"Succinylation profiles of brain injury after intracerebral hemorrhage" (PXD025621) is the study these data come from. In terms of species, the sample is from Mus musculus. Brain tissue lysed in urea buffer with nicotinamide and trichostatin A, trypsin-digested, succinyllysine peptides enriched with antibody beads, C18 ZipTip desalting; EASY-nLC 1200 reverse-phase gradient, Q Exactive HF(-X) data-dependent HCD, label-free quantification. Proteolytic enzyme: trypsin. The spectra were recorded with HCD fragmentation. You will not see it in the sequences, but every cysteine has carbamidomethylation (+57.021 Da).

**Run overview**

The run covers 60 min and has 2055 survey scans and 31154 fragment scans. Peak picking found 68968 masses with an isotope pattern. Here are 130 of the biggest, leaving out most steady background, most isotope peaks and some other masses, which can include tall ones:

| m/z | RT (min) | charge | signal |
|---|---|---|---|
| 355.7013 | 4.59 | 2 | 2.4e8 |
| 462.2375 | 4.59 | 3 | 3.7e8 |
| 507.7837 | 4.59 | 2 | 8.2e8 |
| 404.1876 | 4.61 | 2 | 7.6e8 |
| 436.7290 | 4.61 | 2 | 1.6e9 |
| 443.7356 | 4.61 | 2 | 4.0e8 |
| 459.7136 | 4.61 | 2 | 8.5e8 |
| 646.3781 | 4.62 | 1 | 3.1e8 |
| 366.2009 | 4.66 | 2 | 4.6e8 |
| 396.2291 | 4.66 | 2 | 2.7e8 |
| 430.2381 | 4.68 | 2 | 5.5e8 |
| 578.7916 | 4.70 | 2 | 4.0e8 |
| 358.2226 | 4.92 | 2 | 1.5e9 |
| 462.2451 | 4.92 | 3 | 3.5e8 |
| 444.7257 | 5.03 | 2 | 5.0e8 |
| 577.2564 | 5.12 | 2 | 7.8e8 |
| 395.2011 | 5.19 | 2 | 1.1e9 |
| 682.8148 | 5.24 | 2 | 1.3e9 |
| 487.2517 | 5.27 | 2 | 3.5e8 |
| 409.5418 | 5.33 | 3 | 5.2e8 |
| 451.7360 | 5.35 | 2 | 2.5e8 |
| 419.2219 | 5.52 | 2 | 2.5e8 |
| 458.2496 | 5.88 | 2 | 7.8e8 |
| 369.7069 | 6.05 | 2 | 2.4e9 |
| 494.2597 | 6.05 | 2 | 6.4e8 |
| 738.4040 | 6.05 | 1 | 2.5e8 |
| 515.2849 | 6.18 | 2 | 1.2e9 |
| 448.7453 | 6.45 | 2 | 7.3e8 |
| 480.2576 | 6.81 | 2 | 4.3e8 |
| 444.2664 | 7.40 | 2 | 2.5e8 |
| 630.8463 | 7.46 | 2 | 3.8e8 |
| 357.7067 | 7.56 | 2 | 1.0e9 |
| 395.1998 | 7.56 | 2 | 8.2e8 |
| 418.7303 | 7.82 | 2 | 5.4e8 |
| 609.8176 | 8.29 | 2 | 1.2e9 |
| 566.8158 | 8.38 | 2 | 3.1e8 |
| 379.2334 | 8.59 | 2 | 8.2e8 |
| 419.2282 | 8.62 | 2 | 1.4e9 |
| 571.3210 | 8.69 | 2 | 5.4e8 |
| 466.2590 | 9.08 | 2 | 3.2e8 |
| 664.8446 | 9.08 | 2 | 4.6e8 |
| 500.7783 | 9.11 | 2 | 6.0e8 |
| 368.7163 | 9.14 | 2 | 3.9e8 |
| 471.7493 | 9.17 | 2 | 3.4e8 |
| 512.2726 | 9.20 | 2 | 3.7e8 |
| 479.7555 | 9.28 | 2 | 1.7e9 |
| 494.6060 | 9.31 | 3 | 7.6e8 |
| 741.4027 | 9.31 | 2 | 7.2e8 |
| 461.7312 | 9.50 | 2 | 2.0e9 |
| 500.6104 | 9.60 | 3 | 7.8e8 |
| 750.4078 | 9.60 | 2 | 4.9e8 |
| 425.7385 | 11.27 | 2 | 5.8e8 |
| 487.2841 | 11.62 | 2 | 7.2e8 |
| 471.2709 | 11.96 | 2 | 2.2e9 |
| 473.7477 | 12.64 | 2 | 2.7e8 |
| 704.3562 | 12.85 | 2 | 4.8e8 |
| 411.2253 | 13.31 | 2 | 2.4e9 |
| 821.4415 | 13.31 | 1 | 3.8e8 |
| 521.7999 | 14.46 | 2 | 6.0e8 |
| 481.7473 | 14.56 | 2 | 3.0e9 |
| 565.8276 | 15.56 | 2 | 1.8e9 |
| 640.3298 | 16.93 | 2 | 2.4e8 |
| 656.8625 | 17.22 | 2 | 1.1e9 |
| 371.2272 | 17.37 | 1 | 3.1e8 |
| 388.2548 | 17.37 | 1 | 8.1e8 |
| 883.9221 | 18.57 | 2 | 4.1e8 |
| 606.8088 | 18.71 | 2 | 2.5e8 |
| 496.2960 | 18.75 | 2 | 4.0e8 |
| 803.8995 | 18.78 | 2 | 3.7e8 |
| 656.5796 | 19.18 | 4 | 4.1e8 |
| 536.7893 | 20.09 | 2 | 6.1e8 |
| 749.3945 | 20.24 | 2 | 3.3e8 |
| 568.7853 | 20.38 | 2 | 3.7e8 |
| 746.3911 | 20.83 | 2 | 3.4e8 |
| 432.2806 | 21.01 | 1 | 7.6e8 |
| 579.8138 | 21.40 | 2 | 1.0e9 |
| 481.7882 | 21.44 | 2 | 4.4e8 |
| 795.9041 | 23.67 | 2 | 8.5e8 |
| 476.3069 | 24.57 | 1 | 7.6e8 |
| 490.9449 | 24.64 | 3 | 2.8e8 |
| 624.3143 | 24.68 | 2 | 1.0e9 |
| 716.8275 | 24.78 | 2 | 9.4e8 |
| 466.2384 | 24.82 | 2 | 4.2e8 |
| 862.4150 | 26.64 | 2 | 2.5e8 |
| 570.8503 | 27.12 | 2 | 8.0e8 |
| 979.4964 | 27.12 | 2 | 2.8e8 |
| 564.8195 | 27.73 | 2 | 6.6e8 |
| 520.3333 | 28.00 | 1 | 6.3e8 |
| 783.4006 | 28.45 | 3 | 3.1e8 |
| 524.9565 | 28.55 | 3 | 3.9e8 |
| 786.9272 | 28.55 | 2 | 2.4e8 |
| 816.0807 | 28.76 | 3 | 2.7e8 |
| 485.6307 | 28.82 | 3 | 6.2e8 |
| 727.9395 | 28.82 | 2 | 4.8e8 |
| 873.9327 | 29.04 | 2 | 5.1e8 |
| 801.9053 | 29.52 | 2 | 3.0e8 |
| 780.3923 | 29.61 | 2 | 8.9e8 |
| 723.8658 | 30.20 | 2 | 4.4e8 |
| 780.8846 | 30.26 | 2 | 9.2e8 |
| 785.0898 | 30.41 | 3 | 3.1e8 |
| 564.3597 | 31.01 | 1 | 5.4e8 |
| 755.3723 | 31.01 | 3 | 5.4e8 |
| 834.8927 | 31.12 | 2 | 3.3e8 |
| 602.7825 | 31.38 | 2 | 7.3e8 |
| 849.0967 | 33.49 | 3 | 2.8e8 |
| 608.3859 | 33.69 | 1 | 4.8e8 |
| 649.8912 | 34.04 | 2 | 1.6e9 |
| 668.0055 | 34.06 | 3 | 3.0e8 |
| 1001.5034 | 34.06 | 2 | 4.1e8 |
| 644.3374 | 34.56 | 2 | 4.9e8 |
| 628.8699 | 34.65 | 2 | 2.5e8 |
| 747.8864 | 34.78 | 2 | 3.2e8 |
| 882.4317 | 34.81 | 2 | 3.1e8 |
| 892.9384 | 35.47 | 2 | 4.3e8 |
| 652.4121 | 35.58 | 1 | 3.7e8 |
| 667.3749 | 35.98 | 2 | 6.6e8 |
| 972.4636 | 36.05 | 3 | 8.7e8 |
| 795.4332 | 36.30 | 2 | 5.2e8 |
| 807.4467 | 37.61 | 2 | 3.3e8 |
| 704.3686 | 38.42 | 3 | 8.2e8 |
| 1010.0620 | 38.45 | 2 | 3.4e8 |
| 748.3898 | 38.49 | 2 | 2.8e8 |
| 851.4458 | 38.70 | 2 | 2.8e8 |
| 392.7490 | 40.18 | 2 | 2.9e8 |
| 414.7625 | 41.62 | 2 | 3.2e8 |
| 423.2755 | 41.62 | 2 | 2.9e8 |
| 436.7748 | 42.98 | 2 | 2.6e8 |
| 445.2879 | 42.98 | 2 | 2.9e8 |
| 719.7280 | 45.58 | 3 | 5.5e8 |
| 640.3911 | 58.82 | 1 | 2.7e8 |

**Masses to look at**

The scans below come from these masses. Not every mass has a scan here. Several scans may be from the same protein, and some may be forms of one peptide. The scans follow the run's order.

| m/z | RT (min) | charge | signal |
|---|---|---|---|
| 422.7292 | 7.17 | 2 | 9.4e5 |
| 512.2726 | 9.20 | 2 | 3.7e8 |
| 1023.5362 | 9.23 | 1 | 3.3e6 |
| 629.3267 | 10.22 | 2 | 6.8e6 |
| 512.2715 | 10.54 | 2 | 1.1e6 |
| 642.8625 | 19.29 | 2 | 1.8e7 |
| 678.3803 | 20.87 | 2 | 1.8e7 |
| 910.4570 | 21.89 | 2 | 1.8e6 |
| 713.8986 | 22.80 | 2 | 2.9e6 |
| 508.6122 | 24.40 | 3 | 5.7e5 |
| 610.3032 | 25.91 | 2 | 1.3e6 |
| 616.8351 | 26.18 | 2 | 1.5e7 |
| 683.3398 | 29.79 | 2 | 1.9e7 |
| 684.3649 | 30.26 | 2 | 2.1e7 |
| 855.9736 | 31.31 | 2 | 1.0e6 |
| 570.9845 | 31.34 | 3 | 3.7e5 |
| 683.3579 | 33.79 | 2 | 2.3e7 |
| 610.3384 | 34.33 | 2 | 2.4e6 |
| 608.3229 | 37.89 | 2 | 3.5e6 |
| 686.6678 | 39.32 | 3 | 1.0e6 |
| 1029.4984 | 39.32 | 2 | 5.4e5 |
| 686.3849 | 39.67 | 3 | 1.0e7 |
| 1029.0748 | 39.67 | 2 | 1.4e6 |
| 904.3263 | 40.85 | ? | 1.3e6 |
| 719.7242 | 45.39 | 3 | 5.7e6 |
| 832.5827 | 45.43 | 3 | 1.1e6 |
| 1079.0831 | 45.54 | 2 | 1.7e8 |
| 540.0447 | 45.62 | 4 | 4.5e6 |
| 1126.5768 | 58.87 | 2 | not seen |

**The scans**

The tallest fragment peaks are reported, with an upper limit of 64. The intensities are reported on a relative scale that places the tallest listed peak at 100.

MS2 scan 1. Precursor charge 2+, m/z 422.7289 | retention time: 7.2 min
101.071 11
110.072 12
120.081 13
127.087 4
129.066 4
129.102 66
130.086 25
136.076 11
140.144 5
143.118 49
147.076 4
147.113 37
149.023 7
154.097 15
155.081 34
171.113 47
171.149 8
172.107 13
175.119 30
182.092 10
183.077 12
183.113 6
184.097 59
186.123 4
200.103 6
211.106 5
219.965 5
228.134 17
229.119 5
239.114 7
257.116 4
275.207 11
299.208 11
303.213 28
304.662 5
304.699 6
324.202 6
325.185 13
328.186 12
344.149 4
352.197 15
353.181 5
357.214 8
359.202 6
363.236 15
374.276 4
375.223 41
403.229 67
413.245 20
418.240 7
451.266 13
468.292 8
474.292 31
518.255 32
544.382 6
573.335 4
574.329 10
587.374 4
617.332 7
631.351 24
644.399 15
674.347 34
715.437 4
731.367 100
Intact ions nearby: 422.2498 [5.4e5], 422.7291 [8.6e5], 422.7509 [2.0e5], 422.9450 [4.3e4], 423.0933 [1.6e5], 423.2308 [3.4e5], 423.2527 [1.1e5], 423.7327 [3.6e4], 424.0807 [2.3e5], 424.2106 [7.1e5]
Peak assignments:
175.119: y1
403.229: y2
518.255: y3
674.347: y5
731.367: y6
171.113: b2
228.134: b3
143.118: a2
Ranked matches:
1) LGGVDK[Succinyl]R [fairly confident, 90%]
From: ADP/ATP translocase 2 (Slc25a5, P51881)

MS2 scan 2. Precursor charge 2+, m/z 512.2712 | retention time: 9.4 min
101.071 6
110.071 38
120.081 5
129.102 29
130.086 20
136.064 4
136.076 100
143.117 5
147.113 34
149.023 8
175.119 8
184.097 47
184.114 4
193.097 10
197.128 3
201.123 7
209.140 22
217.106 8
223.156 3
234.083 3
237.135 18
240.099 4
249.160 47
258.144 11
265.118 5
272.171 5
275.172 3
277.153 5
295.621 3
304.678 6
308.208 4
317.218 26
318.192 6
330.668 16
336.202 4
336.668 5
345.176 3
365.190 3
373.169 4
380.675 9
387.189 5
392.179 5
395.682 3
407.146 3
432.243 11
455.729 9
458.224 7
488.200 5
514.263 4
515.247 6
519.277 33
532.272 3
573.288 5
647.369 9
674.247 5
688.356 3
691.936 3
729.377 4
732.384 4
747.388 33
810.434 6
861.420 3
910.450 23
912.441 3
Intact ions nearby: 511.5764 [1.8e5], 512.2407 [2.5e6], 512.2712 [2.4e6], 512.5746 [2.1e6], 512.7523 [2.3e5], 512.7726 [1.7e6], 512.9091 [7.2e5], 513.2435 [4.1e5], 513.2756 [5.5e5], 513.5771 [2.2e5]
Peak assignments:
147.113: y1
317.218: y3
432.243: y4
519.277: y5
747.388: y6
910.450: y7
455.729: y7 2+
277.153: b2
129.102: y1-H2O
130.086: y1-NH3
729.377: y6-H2O
365.190: y6-H2O 2+
249.160: a2
373.169: int. SDGI
392.179: int. YK[Succinyl]
488.200: int. K[Succinyl]SDG
136.076: imm(Y)
Ranked matches:
1) IYK[Succinyl]SDGIK [confident, 99%]
From: ADP/ATP translocase 2 (Slc25a5, P51881)

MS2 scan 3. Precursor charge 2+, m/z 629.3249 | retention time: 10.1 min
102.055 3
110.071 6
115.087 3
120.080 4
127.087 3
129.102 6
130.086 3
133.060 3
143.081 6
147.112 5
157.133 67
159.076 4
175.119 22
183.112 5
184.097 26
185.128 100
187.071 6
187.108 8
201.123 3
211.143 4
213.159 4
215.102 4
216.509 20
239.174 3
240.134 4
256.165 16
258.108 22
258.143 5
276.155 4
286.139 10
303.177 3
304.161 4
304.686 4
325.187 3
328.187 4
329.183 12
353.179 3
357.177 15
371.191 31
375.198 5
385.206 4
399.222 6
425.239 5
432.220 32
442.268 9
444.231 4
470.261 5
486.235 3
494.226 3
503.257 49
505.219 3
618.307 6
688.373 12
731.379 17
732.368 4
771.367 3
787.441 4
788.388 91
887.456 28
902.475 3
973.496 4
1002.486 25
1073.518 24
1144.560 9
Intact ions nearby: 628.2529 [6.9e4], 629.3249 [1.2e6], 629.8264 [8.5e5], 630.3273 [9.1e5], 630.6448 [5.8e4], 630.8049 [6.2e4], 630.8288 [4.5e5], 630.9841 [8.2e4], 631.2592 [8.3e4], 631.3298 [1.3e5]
Peak assignments:
175.119: y1
304.161: y2
375.198: y3
432.220: y4
503.257: y5
788.388: y7
887.456: y8
444.231: y8 2+
1002.486: y9
1073.518: y10
1144.560: y11
185.128: b2
256.165: b3
371.191: b4
470.261: b5
486.235: y5-NH3
771.367: y7-NH3
353.179: b4-H2O
157.133: a2
442.268: a5
115.087: int. AA-CO
143.081: int. AA
159.076: int. AD-CO
187.071: int. AD
187.108: int. DV-CO
215.102: int. DV
258.108: int. AAD
258.143: int. GK[Succinyl]-CO
286.139: int. GK[Succinyl]
357.177: int. GK[Succinyl]A
385.206: int. VGK[Succinyl]
102.055: imm(E)
Ranked matches:
1) LAADVGK[Succinyl]AGAER [confident, 99%]
From: ADP/ATP translocase 2 (Slc25a5, P51881)

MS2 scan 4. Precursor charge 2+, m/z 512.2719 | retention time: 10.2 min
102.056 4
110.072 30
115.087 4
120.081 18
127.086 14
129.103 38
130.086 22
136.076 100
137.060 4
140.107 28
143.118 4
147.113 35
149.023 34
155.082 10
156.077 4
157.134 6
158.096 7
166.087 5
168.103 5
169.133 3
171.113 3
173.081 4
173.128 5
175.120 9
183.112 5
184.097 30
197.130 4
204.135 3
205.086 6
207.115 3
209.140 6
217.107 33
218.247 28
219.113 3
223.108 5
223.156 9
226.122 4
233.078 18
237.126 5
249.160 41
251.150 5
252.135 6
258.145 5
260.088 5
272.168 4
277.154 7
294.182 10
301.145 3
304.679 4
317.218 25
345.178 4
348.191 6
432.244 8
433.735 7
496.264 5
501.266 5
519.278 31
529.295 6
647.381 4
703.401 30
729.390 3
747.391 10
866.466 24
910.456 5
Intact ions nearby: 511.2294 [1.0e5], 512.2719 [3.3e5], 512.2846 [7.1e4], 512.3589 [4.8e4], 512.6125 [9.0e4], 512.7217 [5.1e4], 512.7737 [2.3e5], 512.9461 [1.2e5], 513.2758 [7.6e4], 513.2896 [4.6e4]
Same precursor as scan 2. The peaks in common include scan 2's b2, y1, y3, y4, y5, y6 and y7.
Peak assignments:
147.113: y1
317.218: y3
432.244: y4
519.278: y5
747.391: y6
910.456: y7
277.154: b2
129.103: y1-H2O
130.086: y1-NH3
501.266: y5-H2O
729.390: y6-H2O
249.160: a2
260.088: int. SDG
136.076: imm(Y)
Ranked matches:
1) IYK[Succinyl]SDGIK [confident, 99%]
From: ADP/ATP translocase 2 (Slc25a5, P51881)

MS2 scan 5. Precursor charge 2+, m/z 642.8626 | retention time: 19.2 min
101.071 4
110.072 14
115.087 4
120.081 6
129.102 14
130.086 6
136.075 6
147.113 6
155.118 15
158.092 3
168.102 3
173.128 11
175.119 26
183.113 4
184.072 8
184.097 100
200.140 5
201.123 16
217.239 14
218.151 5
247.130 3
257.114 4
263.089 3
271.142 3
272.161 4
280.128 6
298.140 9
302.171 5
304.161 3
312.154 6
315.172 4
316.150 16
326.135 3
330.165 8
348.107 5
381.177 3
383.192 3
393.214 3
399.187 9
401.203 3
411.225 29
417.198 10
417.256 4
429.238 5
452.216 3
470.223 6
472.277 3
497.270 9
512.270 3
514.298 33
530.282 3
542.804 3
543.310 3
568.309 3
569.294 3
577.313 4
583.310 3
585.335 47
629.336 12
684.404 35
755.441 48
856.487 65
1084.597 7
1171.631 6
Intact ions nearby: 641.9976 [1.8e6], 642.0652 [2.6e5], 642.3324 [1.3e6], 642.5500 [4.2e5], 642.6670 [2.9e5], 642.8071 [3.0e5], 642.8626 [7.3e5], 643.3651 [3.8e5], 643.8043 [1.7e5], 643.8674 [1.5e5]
Peak assignments:
175.119: y1
304.161: y2
514.298: y4
585.335: y5
684.404: y6
755.441: y7
856.487: y8
1084.597: y9
542.804: y9 2+
1171.631: y10
201.123: b2
429.238: b3
530.282: b4
158.092: y1-NH3
497.270: y4-NH3
568.309: y5-NH3
577.313: y10-H2O 2+
183.113: b2-H2O
411.225: b3-H2O
512.270: b4-H2O
583.310: b5-H2O
173.128: a2
272.161: int. TAV
298.140: int. SK[Succinyl]-H2O
302.171: int. K[Succinyl]T-CO
312.154: int. K[Succinyl]T-H2O
316.150: int. SK[Succinyl]
330.165: int. K[Succinyl]T
383.192: int. K[Succinyl]TA-H2O
399.187: int. SK[Succinyl]T-H2O
401.203: int. K[Succinyl]TA
417.198: int. SK[Succinyl]T
543.310: y9 2+ isotope
Ranked matches:
1) ISK[Succinyl]TAVAPIER [fairly confident, 90%]
From: ADP/ATP translocase 2 (Slc25a5, P51881)

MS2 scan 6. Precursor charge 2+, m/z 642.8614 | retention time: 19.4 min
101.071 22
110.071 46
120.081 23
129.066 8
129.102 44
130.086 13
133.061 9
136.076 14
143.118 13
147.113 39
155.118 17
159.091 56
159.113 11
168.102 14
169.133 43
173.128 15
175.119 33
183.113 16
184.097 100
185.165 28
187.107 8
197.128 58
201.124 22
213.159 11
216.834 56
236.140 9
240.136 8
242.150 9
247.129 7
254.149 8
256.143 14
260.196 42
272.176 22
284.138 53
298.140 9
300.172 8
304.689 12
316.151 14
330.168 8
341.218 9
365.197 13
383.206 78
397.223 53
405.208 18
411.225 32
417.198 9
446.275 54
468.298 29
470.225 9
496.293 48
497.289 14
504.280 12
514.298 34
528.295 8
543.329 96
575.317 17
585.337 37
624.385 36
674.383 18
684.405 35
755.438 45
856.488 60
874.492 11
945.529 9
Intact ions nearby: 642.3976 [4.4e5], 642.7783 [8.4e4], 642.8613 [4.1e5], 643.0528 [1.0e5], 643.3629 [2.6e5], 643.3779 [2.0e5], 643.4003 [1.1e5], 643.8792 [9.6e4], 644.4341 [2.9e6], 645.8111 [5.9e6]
The same precursor as scan 5 and at about the same time. Shared peaks include scan 5's b2, y1, y4, y5, y6, y7 and y8.
Peak assignments:
175.119: y1
514.298: y4
585.337: y5
684.405: y6
755.438: y7
856.488: y8
201.124: b2
496.293: y4-H2O
183.113: b2-H2O
411.225: b3-H2O
173.128: a2
242.150: int. AVA
417.198: int. SK[Succinyl]T
Ranked matches:
1) ISK[Succinyl]TAVAPIER [fairly confident, 90%]
From: ADP/ATP translocase 2 (Slc25a5, P51881)

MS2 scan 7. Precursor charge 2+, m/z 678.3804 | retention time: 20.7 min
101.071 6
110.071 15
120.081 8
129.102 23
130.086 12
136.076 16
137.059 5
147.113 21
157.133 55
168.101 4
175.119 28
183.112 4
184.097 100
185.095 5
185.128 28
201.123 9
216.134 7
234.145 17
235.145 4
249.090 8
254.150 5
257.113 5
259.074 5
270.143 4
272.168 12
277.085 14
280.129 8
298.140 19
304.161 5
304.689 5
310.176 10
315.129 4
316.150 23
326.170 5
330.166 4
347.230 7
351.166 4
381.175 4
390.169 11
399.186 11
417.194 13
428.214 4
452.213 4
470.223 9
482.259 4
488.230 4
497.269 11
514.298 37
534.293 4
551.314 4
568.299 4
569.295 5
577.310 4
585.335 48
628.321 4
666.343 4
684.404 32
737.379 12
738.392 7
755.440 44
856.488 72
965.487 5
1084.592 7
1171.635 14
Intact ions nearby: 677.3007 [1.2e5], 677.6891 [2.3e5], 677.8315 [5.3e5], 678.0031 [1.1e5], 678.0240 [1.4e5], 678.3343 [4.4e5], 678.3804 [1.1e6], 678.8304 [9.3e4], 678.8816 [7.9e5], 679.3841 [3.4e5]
Against scan 5, the neutral mass is about 71.04 Da heavier. The peaks in common include scan 5's y2, y4, y5, y6, y7, y8, y9 and y10.
Peak assignments:
175.119: y1
304.161: y2
514.298: y4
585.335: y5
684.404: y6
755.440: y7
856.488: y8
1084.592: y9
1171.635: y10
185.128: b2
497.269: y4-NH3
534.293: y9-NH3 2+
577.310: y10-H2O 2+
254.150: b3-H2O
482.259: b4-H2O
157.133: a2
183.112: int. IS-H2O
201.123: int. IS
298.140: int. SK[Succinyl]-H2O
316.150: int. SK[Succinyl]
330.166: int. K[Succinyl]T
399.186: int. SK[Succinyl]T-H2O
417.194: int. SK[Succinyl]T
Ranked matches:
1) AISK[Succinyl]TAVAPIER [fairly confident, 90%]
From: ADP/ATP translocase 2 (Slc25a5, P51881)

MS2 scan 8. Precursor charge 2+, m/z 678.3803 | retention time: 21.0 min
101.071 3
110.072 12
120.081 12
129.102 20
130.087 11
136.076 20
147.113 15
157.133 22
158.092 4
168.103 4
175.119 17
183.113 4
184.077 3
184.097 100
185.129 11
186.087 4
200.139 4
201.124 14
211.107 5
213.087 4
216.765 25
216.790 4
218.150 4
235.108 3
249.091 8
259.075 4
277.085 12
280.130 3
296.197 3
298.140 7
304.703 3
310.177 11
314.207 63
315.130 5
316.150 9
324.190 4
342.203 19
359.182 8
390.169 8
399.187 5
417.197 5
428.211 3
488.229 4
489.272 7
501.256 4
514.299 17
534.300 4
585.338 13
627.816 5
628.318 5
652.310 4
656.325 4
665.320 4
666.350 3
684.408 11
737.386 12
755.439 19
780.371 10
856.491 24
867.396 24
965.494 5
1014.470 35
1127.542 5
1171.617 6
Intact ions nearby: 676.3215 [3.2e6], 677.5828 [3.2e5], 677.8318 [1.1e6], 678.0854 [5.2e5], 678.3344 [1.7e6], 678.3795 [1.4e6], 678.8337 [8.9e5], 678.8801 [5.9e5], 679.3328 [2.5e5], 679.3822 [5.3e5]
Same precursor as scan 7 and at about the same time. Shared peaks include scan 7's b2, y1, y4, y5, y6, y7, y8 and y10.
Peak assignments:
175.119: y1
514.299: y4
585.338: y5
684.408: y6
755.439: y7
856.491: y8
1171.617: y10
185.129: b2
158.092: y1-NH3
534.300: y9-NH3 2+
157.133: a2
399.187: int. SK[Succinyl]T-H2O
417.197: int. SK[Succinyl]T
Ranked matches:
1) AISK[Succinyl]TAVAPIER [fairly confident, 90%]
From: ADP/ATP translocase 2 (Slc25a5, P51881)

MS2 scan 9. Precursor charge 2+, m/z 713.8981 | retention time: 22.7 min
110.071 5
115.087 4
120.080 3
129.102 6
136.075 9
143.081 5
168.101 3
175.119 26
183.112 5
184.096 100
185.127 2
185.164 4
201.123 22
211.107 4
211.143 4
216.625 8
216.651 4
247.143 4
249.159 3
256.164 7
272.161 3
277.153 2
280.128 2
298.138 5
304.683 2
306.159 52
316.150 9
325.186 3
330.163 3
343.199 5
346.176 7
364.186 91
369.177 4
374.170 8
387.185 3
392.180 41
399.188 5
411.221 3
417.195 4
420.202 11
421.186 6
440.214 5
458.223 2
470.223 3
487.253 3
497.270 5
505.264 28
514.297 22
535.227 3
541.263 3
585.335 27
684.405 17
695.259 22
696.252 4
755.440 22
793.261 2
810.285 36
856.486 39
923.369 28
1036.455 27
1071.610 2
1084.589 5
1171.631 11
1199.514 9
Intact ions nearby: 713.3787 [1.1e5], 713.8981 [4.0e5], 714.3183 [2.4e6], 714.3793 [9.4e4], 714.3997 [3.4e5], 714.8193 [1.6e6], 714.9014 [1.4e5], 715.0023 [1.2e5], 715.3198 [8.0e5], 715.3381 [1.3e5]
Against scan 7, the neutral mass is about 71.04 Da heavier. Shared peaks include scan 7's y1, y4, y5, y6, y7, y8, y9 and y10. Shifted by that mass: that scan's b2 to 256.164 (b3 here).
Peak assignments:
175.119: y1
514.297: y4
585.335: y5
684.405: y6
755.440: y7
856.486: y8
1084.589: y9
1171.631: y10
143.081: b2
256.164: b3
343.199: b4
497.270: y4-NH3
325.186: b4-H2O
115.087: a2
272.161: int. AIS
399.188: int. SK[Succinyl]T-H2O
411.221: int. APIE
417.195: int. SK[Succinyl]T
Ranked matches:
1) AAISK[Succinyl]TAVAPIER [fairly confident, 90%]
From: ADP/ATP translocase 2 (Slc25a5, P51881)

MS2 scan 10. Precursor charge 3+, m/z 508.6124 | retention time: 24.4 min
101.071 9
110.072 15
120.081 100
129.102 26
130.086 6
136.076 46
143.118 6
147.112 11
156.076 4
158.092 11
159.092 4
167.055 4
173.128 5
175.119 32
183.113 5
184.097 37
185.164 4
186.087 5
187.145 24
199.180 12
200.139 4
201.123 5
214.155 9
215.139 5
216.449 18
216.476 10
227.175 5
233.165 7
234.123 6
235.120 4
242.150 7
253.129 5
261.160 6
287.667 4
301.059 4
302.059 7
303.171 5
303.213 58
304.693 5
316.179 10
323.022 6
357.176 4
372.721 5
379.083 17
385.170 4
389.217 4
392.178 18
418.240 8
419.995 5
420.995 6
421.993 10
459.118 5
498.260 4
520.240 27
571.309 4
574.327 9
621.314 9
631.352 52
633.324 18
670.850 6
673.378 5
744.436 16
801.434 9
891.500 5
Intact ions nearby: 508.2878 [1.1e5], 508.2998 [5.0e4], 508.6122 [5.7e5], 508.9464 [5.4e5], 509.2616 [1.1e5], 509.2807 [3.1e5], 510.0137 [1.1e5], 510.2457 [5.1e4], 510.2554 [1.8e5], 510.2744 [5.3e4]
Peak assignments:
175.119: y1
303.213: y2
418.240: y3
574.327: y5
287.667: y5 2+
631.352: y6
316.179: y6 2+
744.436: y7
372.721: y7 2+
891.500: y8
392.178: b2
520.240: b3
633.324: b4
158.092: y1-NH3
214.155: int. QI-CO
233.165: int. IF-CO
242.150: int. QI
261.160: int. IF
357.176: int. K[Succinyl]Q
389.217: int. QIF
101.071: imm(Q)
120.081: imm(F)
136.076: imm(Y)
Ranked matches:
1) YK[Succinyl]QIFLGGVDKR [confident, 99%]
From: ADP/ATP translocase 2 (Slc25a5, P51881)

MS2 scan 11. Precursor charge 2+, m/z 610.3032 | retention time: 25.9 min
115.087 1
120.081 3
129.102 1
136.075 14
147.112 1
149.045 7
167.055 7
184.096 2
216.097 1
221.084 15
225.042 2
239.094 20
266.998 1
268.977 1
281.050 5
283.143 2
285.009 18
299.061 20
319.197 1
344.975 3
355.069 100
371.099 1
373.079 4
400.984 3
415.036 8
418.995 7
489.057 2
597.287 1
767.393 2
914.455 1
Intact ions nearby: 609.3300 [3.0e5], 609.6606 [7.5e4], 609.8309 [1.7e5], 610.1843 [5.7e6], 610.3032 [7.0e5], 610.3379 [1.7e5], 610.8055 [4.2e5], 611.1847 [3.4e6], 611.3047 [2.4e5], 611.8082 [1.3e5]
Peak assignments:
147.112: y1
319.197: y3
597.287: y5
767.393: y7
914.455: y8
129.102: y1-H2O
115.087: a2
120.081: imm(F)
136.075: imm(Y)
Ranked matches:
1) AAYFGIYDTAK [fairly confident, 90%]
From: ADP/ATP translocase 2 (Slc25a5, P51881)

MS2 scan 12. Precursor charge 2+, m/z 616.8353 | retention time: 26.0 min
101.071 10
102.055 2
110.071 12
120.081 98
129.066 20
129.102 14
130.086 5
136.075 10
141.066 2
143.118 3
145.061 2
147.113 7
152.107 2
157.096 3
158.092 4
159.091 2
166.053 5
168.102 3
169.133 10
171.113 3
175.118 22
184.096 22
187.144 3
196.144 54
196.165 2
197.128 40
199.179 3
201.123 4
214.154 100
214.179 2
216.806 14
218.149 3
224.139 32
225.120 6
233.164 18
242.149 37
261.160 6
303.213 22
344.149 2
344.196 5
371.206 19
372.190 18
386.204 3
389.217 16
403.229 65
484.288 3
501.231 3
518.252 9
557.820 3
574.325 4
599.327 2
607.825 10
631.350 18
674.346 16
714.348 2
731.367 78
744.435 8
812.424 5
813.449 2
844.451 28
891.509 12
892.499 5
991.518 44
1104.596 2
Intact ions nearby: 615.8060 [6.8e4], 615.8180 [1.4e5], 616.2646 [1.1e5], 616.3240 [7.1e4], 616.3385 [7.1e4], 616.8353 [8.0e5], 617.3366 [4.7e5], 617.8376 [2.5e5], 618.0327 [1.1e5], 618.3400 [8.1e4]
Compared with scan 1, this peptide measures about 388.21 Da heavier. Recurring here: that scan's y1, y2, y3, y5 and y6.
Peak assignments:
175.118: y1
403.229: y2
518.252: y3
674.346: y5
731.367: y6
844.451: y7
991.518: y8
1104.596: y9
242.149: b2
389.217: b3
158.092: y1-NH3
386.204: y2-NH3
501.231: y3-NH3
224.139: b2-H2O
225.120: b2-NH3
371.206: b3-H2O
372.190: b3-NH3
484.288: b4-H2O
812.424: b8-H2O
101.071: a1
214.154: a2
607.825: parent-H2O 2+
129.102: int. GV-CO
143.118: int. LG-CO
157.096: int. GV
171.113: int. LG
233.164: int. IF-CO
261.160: int. IF
120.081: imm(F)
Ranked matches:
1) QIFLGGVDK[Succinyl]R [confident, 99%]
From: ADP/ATP translocase 2 (Slc25a5, P51881)

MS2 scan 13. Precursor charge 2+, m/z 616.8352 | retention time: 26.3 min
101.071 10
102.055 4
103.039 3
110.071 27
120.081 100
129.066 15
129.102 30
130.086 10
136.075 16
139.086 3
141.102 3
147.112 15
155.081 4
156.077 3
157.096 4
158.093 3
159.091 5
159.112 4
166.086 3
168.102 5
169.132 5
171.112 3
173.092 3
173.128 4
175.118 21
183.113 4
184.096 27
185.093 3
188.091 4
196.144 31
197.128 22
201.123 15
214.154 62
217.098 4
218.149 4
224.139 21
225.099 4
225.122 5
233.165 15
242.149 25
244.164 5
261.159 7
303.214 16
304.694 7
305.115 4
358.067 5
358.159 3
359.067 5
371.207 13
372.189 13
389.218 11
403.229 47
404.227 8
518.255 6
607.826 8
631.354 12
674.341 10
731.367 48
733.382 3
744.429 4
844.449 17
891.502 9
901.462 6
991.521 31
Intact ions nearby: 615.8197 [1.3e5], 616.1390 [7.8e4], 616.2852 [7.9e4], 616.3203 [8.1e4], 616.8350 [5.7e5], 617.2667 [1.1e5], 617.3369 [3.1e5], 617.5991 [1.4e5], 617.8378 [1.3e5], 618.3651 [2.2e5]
The same precursor as scan 12 and at about the same time. The peaks in common include scan 12's b3, y1, y2, y3, y5, y6, y7 and y8.
Peak assignments:
175.118: y1
403.229: y2
518.255: y3
674.341: y5
731.367: y6
844.449: y7
991.521: y8
242.149: b2
389.218: b3
158.093: y1-NH3
224.139: b2-H2O
225.122: b2-NH3
371.207: b3-H2O
372.189: b3-NH3
101.071: a1
214.154: a2
607.826: parent-H2O 2+
129.102: int. GV-CO
157.096: int. GV
171.112: int. LG
233.165: int. IF-CO
261.159: int. IF
120.081: imm(F)
Ranked matches:
1) QIFLGGVDK[Succinyl]R [confident, 99%]
From: ADP/ATP translocase 2 (Slc25a5, P51881)

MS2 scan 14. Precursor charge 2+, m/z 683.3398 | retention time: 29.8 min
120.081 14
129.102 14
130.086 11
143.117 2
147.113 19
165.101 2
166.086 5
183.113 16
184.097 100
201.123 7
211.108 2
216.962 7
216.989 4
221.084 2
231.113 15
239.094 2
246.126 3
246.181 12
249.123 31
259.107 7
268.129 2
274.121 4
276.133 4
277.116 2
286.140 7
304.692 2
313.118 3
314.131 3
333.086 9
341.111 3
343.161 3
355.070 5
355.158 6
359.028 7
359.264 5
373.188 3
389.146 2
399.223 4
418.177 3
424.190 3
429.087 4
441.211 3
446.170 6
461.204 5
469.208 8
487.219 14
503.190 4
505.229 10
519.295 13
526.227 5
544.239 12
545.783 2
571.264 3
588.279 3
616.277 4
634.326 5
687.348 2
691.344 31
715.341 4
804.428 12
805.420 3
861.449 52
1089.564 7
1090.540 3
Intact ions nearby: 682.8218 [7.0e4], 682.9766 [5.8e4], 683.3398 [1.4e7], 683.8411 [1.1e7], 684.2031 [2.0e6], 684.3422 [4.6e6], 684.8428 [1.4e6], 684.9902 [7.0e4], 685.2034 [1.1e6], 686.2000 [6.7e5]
Peak assignments:
147.113: y1
246.181: y2
359.264: y3
519.295: y4
634.326: y5
691.344: y6
804.428: y7
861.449: y8
1089.564: y9
277.116: b2
505.229: b3
129.102: y1-H2O
130.086: y1-NH3
259.107: b2-H2O
487.219: b3-H2O
544.239: b4-H2O
249.123: a2
246.126: int. CL-CO
274.121: int. CL
286.140: int. K[Succinyl]G
333.086: int. GDC
343.161: int. GLGD
373.188: int. CLV
389.146: int. DCL
399.223: int. K[Succinyl]GL
446.170: int. LGDC
120.081: imm(F)
Ranked matches:
1) EFK[Succinyl]GLGDCLVK [confident, 99%]
From: ADP/ATP translocase 2 (Slc25a5, P51881)

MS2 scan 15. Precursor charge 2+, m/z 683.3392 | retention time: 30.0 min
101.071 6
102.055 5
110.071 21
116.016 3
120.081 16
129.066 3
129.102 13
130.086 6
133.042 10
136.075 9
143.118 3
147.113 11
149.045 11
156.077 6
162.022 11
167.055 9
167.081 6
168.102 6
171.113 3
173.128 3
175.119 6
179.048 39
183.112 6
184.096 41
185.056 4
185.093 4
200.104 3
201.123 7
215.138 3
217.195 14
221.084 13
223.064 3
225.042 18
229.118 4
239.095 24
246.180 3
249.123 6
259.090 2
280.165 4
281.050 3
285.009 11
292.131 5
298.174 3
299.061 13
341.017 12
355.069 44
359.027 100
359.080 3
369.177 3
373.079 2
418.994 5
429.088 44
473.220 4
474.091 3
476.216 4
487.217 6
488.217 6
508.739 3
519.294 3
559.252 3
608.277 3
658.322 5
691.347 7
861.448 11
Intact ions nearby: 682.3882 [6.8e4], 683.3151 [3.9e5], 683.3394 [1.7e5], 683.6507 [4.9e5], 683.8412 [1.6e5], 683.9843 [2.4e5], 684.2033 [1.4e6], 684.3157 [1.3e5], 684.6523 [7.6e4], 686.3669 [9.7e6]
Same precursor as scan 14 and at about the same time. The peaks in common include that scan's y1, y2, y4, y6 and y8.
Peak assignments:
147.113: y1
246.180: y2
519.294: y4
691.347: y6
861.448: y8
129.102: y1-H2O
130.086: y1-NH3
487.217: b3-H2O
102.055: a1
249.123: a2
120.081: imm(F)
133.042: imm(C(cam))
Ranked matches:
1) EFK[Succinyl]GLGDCLVK [fairly confident, 90%]
From: ADP/ATP translocase 2 (Slc25a5, P51881)

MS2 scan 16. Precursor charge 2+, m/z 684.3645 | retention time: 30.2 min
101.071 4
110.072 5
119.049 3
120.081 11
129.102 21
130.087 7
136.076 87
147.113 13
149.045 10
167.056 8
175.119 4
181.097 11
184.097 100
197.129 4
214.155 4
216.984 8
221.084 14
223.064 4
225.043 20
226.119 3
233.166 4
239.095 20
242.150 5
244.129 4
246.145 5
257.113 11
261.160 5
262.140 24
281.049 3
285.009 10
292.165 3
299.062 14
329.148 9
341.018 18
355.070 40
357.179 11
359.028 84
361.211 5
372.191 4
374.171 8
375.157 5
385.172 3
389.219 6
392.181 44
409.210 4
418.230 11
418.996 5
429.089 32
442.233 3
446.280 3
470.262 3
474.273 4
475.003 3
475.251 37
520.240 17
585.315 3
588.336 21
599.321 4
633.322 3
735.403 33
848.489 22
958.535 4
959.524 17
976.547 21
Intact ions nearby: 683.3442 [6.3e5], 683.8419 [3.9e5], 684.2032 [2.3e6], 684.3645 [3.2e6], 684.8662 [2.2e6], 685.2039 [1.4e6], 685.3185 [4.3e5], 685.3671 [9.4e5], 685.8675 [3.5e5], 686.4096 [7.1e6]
Compared with scan 10, this peptide measures about 156.10 Da lighter. Shared peaks include that scan's b2, b3 and b4. Moved by the same mass: scan 10's y2 to 147.113 (y1 here), y3 to 262.140 (y2 here), y5 to 418.230 (y4 here), y6 to 475.251 (y5 here), y7 to 588.336 (y6 here).
Peak assignments:
147.113: y1
262.140: y2
361.211: y3
418.230: y4
475.251: y5
588.336: y6
735.403: y7
848.489: y8
976.547: y9
392.181: b2
520.240: b3
633.322: b4
129.102: y1-H2O
130.087: y1-NH3
244.129: y2-H2O
958.535: y9-H2O
959.524: y9-NH3
374.171: b2-H2O
375.157: b2-NH3
214.155: int. QI-CO
233.166: int. IF-CO
242.150: int. QI
261.160: int. IF
329.148: int. GGVD
357.179: int. K[Succinyl]Q
389.219: int. QIF
470.262: int. K[Succinyl]QI
101.071: imm(Q)
120.081: imm(F)
136.076: imm(Y)
Ranked matches:
1) YK[Succinyl]QIFLGGVDK [confident, 99%]
From: ADP/ATP translocase 2 (Slc25a5, P51881)

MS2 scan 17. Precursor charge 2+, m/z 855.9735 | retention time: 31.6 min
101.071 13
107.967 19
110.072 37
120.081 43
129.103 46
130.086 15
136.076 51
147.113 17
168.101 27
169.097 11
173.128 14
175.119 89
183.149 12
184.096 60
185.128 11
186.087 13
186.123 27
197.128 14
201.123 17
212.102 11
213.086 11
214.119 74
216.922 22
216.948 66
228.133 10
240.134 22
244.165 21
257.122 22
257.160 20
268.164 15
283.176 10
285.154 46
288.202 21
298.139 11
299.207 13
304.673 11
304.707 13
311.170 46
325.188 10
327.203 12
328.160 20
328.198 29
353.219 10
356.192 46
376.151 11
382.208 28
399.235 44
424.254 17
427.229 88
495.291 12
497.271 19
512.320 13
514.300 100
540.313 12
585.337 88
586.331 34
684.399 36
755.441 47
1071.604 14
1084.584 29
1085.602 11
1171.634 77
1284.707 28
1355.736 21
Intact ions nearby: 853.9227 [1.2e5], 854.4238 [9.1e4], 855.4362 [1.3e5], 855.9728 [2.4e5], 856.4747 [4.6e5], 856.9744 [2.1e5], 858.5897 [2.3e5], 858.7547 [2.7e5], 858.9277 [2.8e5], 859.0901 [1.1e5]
Compared with scan 9, this peptide measures about 284.15 Da heavier. Shared peaks include that scan's y1, y4, y5, y6, y7, y9 and y10. Moved by the same mass: scan 9's b2 to 427.229 (b6 here), b3 to 540.313 (b7 here).
Peak assignments:
175.119: y1
514.300: y4
585.337: y5
684.399: y6
755.441: y7
1084.584: y9
1171.634: y10
586.331: y10 2+
1284.707: y11
1355.736: y12
214.119: b3
285.154: b4
356.192: b5
427.229: b6
540.313: b7
399.235: y3-H2O
497.271: y4-NH3
186.123: a3
257.160: a4
328.198: a5
512.320: a7
169.097: int. AP
173.128: int. IS-CO
185.128: int. AI
201.123: int. IS
228.133: int. GVA
268.164: int. VAP
327.203: int. AAAI
Ranked matches:
1) GGVAAAISK[Succinyl]TAVAPIER [fairly confident, 90%]
From: ADP/ATP translocase 2 (Slc25a5, P51881)

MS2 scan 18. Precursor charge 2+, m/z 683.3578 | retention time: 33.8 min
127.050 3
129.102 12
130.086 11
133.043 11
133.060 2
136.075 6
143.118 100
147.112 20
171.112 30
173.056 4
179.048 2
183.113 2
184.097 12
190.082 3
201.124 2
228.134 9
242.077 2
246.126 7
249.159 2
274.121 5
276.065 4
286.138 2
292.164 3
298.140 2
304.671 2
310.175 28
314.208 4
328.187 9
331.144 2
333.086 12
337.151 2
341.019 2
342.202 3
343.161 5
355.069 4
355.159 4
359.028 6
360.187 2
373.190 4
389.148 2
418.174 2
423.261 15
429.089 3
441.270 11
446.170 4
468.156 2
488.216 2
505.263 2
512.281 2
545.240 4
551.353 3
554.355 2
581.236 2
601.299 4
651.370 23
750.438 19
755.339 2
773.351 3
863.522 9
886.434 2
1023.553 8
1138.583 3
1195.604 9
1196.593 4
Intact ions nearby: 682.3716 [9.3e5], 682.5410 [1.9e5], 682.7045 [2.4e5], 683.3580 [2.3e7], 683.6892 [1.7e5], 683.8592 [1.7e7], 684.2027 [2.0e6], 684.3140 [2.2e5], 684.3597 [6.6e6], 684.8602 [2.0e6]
Peak assignments:
147.112: y1
310.175: y2
423.261: y3
651.370: y4
750.438: y5
863.522: y6
1023.553: y7
512.281: y7 2+
1138.583: y8
1195.604: y9
171.112: b2
228.134: b3
343.161: b4
129.102: y1-H2O
130.086: y1-NH3
292.164: y2-H2O
601.299: b10-H2O 2+
143.118: a2
173.056: int. GD
246.126: int. CL-CO
274.121: int. CL
276.065: int. DC
286.138: int. LGD
314.208: int. K[Succinyl]I-CO
328.187: int. VK[Succinyl]
333.086: int. GDC
342.202: int. K[Succinyl]I
373.190: int. CLV
389.148: int. DCL
441.270: int. LVK[Succinyl]
446.170: int. LGDC
488.216: int. DCLV
505.263: int. K[Succinyl]IY
554.355: int. LVK[Succinyl]I
133.043: imm(C(cam))
136.075: imm(Y)
Ranked matches:
1) GLGDCLVK[Succinyl]IYK [confident, 99%]
From: ADP/ATP translocase 2 (Slc25a5, P51881)

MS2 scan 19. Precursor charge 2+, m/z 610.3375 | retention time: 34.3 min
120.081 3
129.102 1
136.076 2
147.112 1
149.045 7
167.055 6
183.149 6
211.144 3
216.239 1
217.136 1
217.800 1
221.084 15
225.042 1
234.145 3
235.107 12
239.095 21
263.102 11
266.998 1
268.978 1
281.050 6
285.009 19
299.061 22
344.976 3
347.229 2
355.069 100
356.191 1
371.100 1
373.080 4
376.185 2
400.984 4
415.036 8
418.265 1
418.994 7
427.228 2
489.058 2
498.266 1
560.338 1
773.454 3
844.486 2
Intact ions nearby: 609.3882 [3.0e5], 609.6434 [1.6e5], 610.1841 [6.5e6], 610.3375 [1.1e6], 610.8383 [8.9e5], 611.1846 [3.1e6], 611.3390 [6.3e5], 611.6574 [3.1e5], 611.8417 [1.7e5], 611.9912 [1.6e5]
Peak assignments:
147.112: y1
234.145: y2
347.229: y3
418.265: y4
560.338: y6
773.454: y9
844.486: y10
263.102: b2
376.185: b3
129.102: y1-H2O
235.107: a2
120.081: imm(F)
Ranked matches:
1) DFLAGGVAAAISK [fairly confident, 90%]
From: ADP/ATP translocase 2 (Slc25a5, P51881)

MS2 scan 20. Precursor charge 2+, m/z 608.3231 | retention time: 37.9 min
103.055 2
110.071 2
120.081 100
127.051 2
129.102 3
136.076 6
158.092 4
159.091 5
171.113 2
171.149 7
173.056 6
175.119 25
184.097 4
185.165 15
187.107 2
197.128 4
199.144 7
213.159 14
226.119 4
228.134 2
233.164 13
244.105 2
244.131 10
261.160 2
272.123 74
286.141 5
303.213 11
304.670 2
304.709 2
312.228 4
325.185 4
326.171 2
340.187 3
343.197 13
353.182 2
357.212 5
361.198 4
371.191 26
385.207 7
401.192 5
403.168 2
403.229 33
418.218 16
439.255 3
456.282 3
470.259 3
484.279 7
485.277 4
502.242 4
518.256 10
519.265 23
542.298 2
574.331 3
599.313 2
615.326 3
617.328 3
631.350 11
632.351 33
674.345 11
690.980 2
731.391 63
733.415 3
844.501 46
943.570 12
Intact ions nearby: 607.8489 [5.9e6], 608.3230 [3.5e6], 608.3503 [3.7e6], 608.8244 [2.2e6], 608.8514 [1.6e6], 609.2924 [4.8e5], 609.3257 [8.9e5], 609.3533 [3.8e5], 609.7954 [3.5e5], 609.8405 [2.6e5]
Compared with scan 13, this peptide measures about 17.02 Da lighter. Recurring here: that scan's y1, y2, y3 and y5.
Peak assignments:
175.119: y1
403.229: y2
518.256: y3
617.328: y4
674.345: y5
485.277: b4
542.298: b5
599.313: b6
158.092: y1-NH3
197.128: a2
228.134: int. LGG
272.123: int. GVD
120.081: imm(F)
Ranked matches:
1) [Gln->pyro-Glu]-QIFLGGVDK[Succinyl]R [confident, 98%]
From: ADP/ATP translocase 2 (Slc25a5, P51881)

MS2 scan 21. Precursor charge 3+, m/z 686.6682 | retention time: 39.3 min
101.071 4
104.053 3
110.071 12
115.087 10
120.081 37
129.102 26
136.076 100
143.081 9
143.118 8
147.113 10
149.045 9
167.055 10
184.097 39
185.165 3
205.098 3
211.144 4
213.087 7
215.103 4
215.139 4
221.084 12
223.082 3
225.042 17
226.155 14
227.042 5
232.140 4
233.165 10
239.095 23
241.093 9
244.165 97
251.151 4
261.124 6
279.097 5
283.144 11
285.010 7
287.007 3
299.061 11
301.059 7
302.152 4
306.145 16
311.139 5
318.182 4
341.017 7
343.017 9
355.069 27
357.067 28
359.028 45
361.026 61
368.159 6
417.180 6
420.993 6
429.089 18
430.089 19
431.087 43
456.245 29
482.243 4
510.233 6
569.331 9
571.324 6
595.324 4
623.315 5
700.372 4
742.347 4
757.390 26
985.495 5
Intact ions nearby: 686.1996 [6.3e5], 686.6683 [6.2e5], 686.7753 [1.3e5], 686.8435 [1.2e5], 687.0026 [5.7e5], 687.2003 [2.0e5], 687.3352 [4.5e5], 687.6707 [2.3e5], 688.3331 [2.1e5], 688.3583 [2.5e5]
Peak assignments:
147.113: y1
244.165: y2
456.245: y4
569.331: y5
700.372: y6
757.390: y7
985.495: y8
143.081: b2
306.145: b3
510.233: b5
623.315: b6
129.102: y1-H2O
226.155: y2-H2O
115.087: a2
482.243: a5
595.324: a6
302.152: int. GML
318.182: int. FGI
368.159: int. YFG
417.180: int. K[Succinyl]GM
104.053: imm(M)
120.081: imm(F)
136.076: imm(Y)
Ranked matches:
1) AAYFGIYDTAK[Succinyl]GMLPDPK [confident, 99%]
From: ADP/ATP translocase 2 (Slc25a5, P51881)

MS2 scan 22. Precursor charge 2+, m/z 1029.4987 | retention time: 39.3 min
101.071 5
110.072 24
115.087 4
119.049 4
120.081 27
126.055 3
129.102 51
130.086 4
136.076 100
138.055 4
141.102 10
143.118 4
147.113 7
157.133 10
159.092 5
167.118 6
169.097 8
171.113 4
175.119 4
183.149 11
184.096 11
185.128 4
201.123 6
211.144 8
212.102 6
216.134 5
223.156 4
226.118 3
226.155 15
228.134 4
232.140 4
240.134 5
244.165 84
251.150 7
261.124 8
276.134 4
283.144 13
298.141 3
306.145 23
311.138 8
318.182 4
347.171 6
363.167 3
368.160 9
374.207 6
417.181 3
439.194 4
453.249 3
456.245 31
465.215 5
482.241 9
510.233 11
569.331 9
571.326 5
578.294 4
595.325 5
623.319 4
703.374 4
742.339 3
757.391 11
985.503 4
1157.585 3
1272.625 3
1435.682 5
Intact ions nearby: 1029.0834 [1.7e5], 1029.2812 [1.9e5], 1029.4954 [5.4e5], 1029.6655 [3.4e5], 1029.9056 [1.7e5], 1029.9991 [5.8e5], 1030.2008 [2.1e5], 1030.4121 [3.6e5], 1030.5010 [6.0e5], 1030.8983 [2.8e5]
The same neutral mass as scan 21, at another charge and at about the same time. Shared peaks include that scan's b5, b6, y1, y2, y4, y5, y7 and y8.
Peak assignments:
147.113: y1
244.165: y2
456.245: y4
569.331: y5
757.391: y7
985.503: y8
1157.585: y10
1272.625: y11
1435.682: y12
306.145: b3
510.233: b5
623.319: b6
129.102: y1-H2O
130.086: y1-NH3
226.155: y2-H2O
115.087: a2
482.241: a5
595.325: a6
143.118: int. GI-CO
171.113: int. GI
183.149: int. LP-CO
211.144: int. LP
283.144: int. YF-CO
311.138: int. YF
318.182: int. FGI
368.160: int. YFG
417.181: int. K[Succinyl]GM
120.081: imm(F)
136.076: imm(Y)
Ranked matches:
1) AAYFGIYDTAK[Succinyl]GMLPDPK [confident, 99%]
From: ADP/ATP translocase 2 (Slc25a5, P51881)

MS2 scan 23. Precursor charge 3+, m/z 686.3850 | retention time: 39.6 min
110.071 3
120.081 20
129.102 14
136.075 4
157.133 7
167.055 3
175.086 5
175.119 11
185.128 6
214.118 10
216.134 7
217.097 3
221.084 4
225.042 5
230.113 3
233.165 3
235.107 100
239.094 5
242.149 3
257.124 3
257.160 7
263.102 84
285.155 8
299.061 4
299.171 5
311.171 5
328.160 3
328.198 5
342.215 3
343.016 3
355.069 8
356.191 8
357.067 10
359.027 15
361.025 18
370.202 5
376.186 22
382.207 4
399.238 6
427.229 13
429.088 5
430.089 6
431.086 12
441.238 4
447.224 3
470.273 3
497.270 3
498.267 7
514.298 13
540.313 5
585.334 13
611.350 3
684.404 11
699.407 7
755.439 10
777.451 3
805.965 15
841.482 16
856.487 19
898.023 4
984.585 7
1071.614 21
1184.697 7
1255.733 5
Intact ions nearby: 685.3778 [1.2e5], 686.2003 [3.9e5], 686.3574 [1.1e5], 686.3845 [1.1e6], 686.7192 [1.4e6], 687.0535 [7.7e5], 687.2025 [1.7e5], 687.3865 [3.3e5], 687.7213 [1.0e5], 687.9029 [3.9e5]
Relative to scan 19, this peptide measures about 837.47 Da heavier. Recurring here: scan 19's b2 and b3. Moved by the same mass: scan 19's y1 to 984.585 (y9 here), y2 to 1071.614 (y10 here), y3 to 1184.697 (y11 here), y4 to 1255.733 (y12 here).
Peak assignments:
175.119: y1
514.298: y4
585.334: y5
684.404: y6
755.439: y7
856.487: y8
984.585: y9
1071.614: y10
1184.697: y11
1255.733: y12
699.407: y14 2+
777.451: y16 2+
805.965: y17 2+
841.482: y18 2+
898.023: y19 2+
263.102: b2
376.186: b3
447.224: b4
399.238: y3-H2O
497.270: y4-NH3
235.107: a2
157.133: int. LA-CO
185.128: int. LA
214.118: int. GGV
216.134: int. SK
242.149: int. LAG
285.155: int. AGGV
299.171: int. LAGG
120.081: imm(F)
Ranked matches:
1) DFLAGGVAAAISKTAVAPIER [confident, 99%]
From: ADP/ATP translocase 2 (Slc25a5, P51881)

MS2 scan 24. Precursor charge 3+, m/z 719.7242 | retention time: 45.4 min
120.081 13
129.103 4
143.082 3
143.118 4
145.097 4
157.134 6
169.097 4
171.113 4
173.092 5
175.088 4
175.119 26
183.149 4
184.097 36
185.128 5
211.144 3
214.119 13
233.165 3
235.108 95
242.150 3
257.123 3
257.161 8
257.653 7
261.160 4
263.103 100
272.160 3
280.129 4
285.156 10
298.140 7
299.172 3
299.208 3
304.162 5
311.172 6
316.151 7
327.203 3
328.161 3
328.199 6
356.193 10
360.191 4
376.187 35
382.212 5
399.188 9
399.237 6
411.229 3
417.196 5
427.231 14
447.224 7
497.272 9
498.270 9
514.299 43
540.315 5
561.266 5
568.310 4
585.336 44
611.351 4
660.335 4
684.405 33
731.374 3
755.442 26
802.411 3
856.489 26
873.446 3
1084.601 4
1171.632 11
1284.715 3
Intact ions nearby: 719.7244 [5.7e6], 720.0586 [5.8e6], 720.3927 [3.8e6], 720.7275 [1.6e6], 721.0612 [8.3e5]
Compared with scan 23, the neutral mass is about 100.02 Da heavier. Recurring here: scan 23's b3, b4, y1, y4, y5, y6, y7 and y8. Shifted by that mass: that scan's y9 to 1084.601, y10 to 1171.632, y11 to 1284.715.
Peak assignments:
175.119: y1
304.162: y2
514.299: y4
257.653: y4 2+
585.336: y5
684.405: y6
755.442: y7
856.489: y8
1084.601: y9
1171.632: y10
1284.715: y11
263.103: b2
376.187: b3
447.224: b4
561.266: b6
660.335: b7
731.374: b8
802.411: b9
873.446: b10
399.237: y3-H2O
497.272: y4-NH3
568.310: y5-NH3
235.108: a2
143.082: int. AA
143.118: int. VA-CO
145.097: int. TA-CO
157.134: int. LA-CO
169.097: int. AP
171.113: int. VA
173.092: int. TA
183.149: int. PI-CO
185.128: int. LA
211.144: int. PI
214.119: int. GGV
233.165: int. FL-CO
242.150: int. LAG
261.160: int. FL
272.160: int. AIS
285.156: int. AGGV
298.140: int. SK[Succinyl]-H2O
299.172: int. LAGG
316.151: int. SK[Succinyl]
327.203: int. AAAI
399.188: int. SK[Succinyl]T-H2O
417.196: int. SK[Succinyl]T
120.081: imm(F)
Ranked matches:
1) DFLAGGVAAAISK[Succinyl]TAVAPIER [confident, 99%]
From: ADP/ATP translocase 2 (Slc25a5, P51881)

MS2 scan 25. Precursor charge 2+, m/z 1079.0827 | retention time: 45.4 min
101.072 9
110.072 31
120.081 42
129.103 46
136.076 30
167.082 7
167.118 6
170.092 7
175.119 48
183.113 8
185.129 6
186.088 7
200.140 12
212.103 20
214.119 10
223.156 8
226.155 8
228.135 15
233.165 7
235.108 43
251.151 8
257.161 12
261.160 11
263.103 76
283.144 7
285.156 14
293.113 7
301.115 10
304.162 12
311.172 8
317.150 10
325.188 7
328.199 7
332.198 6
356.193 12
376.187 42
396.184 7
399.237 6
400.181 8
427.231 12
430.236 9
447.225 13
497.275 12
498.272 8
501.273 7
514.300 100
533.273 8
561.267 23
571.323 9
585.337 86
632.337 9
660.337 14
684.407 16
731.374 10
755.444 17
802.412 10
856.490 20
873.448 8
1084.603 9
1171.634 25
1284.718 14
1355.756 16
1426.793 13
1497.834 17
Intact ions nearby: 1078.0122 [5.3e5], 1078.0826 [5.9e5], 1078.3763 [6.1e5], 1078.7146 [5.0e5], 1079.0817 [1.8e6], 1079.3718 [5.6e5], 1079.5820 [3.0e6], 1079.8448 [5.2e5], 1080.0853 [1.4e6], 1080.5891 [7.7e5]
The same neutral mass as scan 24, at another charge and at about the same time. The peaks in common include scan 24's y4, y5, y6, y7, y8, y9, y10 and y11.
Peak assignments:
175.119: y1
304.162: y2
514.300: y4
585.337: y5
684.407: y6
755.444: y7
856.490: y8
1084.603: y9
1171.634: y10
1284.718: y11
1355.756: y12
1426.793: y13
1497.834: y14
263.103: b2
376.187: b3
447.225: b4
561.267: b6
660.337: b7
731.374: b8
802.412: b9
873.448: b10
399.237: y3-H2O
497.275: y4-NH3
235.108: a2
533.273: a6
632.337: a7
185.129: int. LA
186.088: int. AGG
214.119: int. GGV
228.135: int. GVA
233.165: int. FL-CO
261.160: int. FL
285.156: int. AGGV
332.198: int. FLA
120.081: imm(F)
Ranked matches:
1) DFLAGGVAAAISK[Succinyl]TAVAPIER [confident, 99%]
From: ADP/ATP translocase 2 (Slc25a5, P51881)

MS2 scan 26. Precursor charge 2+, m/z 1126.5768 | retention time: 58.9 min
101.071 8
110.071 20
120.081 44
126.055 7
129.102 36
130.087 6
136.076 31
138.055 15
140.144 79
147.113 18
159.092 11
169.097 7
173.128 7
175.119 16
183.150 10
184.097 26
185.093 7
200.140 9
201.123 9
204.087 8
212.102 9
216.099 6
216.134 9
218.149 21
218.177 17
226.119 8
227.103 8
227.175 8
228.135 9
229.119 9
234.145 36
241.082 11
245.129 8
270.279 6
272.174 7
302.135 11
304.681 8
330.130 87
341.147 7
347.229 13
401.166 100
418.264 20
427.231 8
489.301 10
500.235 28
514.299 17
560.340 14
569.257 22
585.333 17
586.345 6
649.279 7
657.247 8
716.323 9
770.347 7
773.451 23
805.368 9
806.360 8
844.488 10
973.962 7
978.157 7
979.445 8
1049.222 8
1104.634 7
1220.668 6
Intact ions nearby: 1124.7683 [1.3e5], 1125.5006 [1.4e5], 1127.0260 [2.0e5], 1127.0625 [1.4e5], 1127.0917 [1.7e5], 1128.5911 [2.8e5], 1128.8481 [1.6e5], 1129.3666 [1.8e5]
Compared with scan 19, this peptide measures about 1032.48 Da heavier. Recurring here: scan 19's y1, y2, y3, y4, y6, y9 and y10.
Peak assignments:
147.113: y1
234.145: y2
347.229: y3
418.264: y4
489.301: y5
560.340: y6
773.451: y9
844.488: y10
1104.634: y12
330.130: b3
401.166: b4
500.235: b5
805.368: b8
129.102: y1-H2O
130.087: y1-NH3
216.134: y2-H2O
241.082: b2-H2O
569.257: b6-H2O
716.323: b7-H2O
302.135: a3
173.128: int. IS-CO
201.123: int. IS
228.135: int. GVA
120.081: imm(F)
Ranked matches:
1) [Acetyl]-TDAAVSFAK[Succinyl]DFLAGGVAAAISK [confident, 99%]
From: ADP/ATP translocase 2 (Slc25a5, P51881)

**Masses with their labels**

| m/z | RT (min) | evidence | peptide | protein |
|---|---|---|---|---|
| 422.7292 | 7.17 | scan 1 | LGGVDK[Succinyl]R | Slc25a5 |
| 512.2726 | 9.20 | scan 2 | IYK[Succinyl]SDGIK | Slc25a5 |
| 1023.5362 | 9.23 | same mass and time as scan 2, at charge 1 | IYK[Succinyl]SDGIK | Slc25a5 |
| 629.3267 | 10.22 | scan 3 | LAADVGK[Succinyl]AGAER | Slc25a5 |
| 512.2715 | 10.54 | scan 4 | IYK[Succinyl]SDGIK | Slc25a5 |
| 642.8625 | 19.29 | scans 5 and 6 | ISK[Succinyl]TAVAPIER | Slc25a5 |
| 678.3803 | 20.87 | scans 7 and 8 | AISK[Succinyl]TAVAPIER | Slc25a5 |
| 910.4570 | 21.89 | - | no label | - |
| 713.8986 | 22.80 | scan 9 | AAISK[Succinyl]TAVAPIER | Slc25a5 |
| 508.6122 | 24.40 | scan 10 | YK[Succinyl]QIFLGGVDKR | Slc25a5 |
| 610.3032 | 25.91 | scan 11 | AAYFGIYDTAK | Slc25a5 |
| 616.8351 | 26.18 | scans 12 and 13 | QIFLGGVDK[Succinyl]R | Slc25a5 |
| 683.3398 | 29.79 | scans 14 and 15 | EFK[Succinyl]GLGDCLVK | Slc25a5 |
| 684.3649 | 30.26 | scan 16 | YK[Succinyl]QIFLGGVDK | Slc25a5 |
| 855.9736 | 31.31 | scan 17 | GGVAAAISK[Succinyl]TAVAPIER | Slc25a5 |
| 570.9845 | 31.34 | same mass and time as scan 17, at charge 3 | GGVAAAISK[Succinyl]TAVAPIER | Slc25a5 |
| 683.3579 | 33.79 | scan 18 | GLGDCLVK[Succinyl]IYK | Slc25a5 |
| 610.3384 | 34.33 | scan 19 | DFLAGGVAAAISK | Slc25a5 |
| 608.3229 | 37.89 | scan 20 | [Gln->pyro-Glu]-QIFLGGVDK[Succinyl]R | Slc25a5 |
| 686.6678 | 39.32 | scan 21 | AAYFGIYDTAK[Succinyl]GMLPDPK | Slc25a5 |
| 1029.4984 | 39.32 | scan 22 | AAYFGIYDTAK[Succinyl]GMLPDPK | Slc25a5 |
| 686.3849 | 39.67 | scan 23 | DFLAGGVAAAISKTAVAPIER | Slc25a5 |
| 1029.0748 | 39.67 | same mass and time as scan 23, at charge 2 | DFLAGGVAAAISKTAVAPIER | Slc25a5 |
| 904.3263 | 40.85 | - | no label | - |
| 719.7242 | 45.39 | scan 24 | DFLAGGVAAAISK[Succinyl]TAVAPIER | Slc25a5 |
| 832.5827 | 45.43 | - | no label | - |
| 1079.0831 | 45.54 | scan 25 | DFLAGGVAAAISK[Succinyl]TAVAPIER | Slc25a5 |
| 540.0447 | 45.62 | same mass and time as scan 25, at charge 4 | DFLAGGVAAAISK[Succinyl]TAVAPIER | Slc25a5 |
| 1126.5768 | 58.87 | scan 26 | [Acetyl]-TDAAVSFAK[Succinyl]DFLAGGVAAAISK | Slc25a5 |

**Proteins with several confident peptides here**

- Scans 1, 2, 3, 4, 5, 6, 7, 8, 9, 10, 11, 12, 13, 14, 15, 16, 17, 18, 19, 20, 21, 22, 23, 24, 25 and 26: 17 peptides of ADP/ATP translocase 2 (Slc25a5, P51881). These scans cover residues 2-31, 95-106, 141-171 and 189-206 of its 298 residues.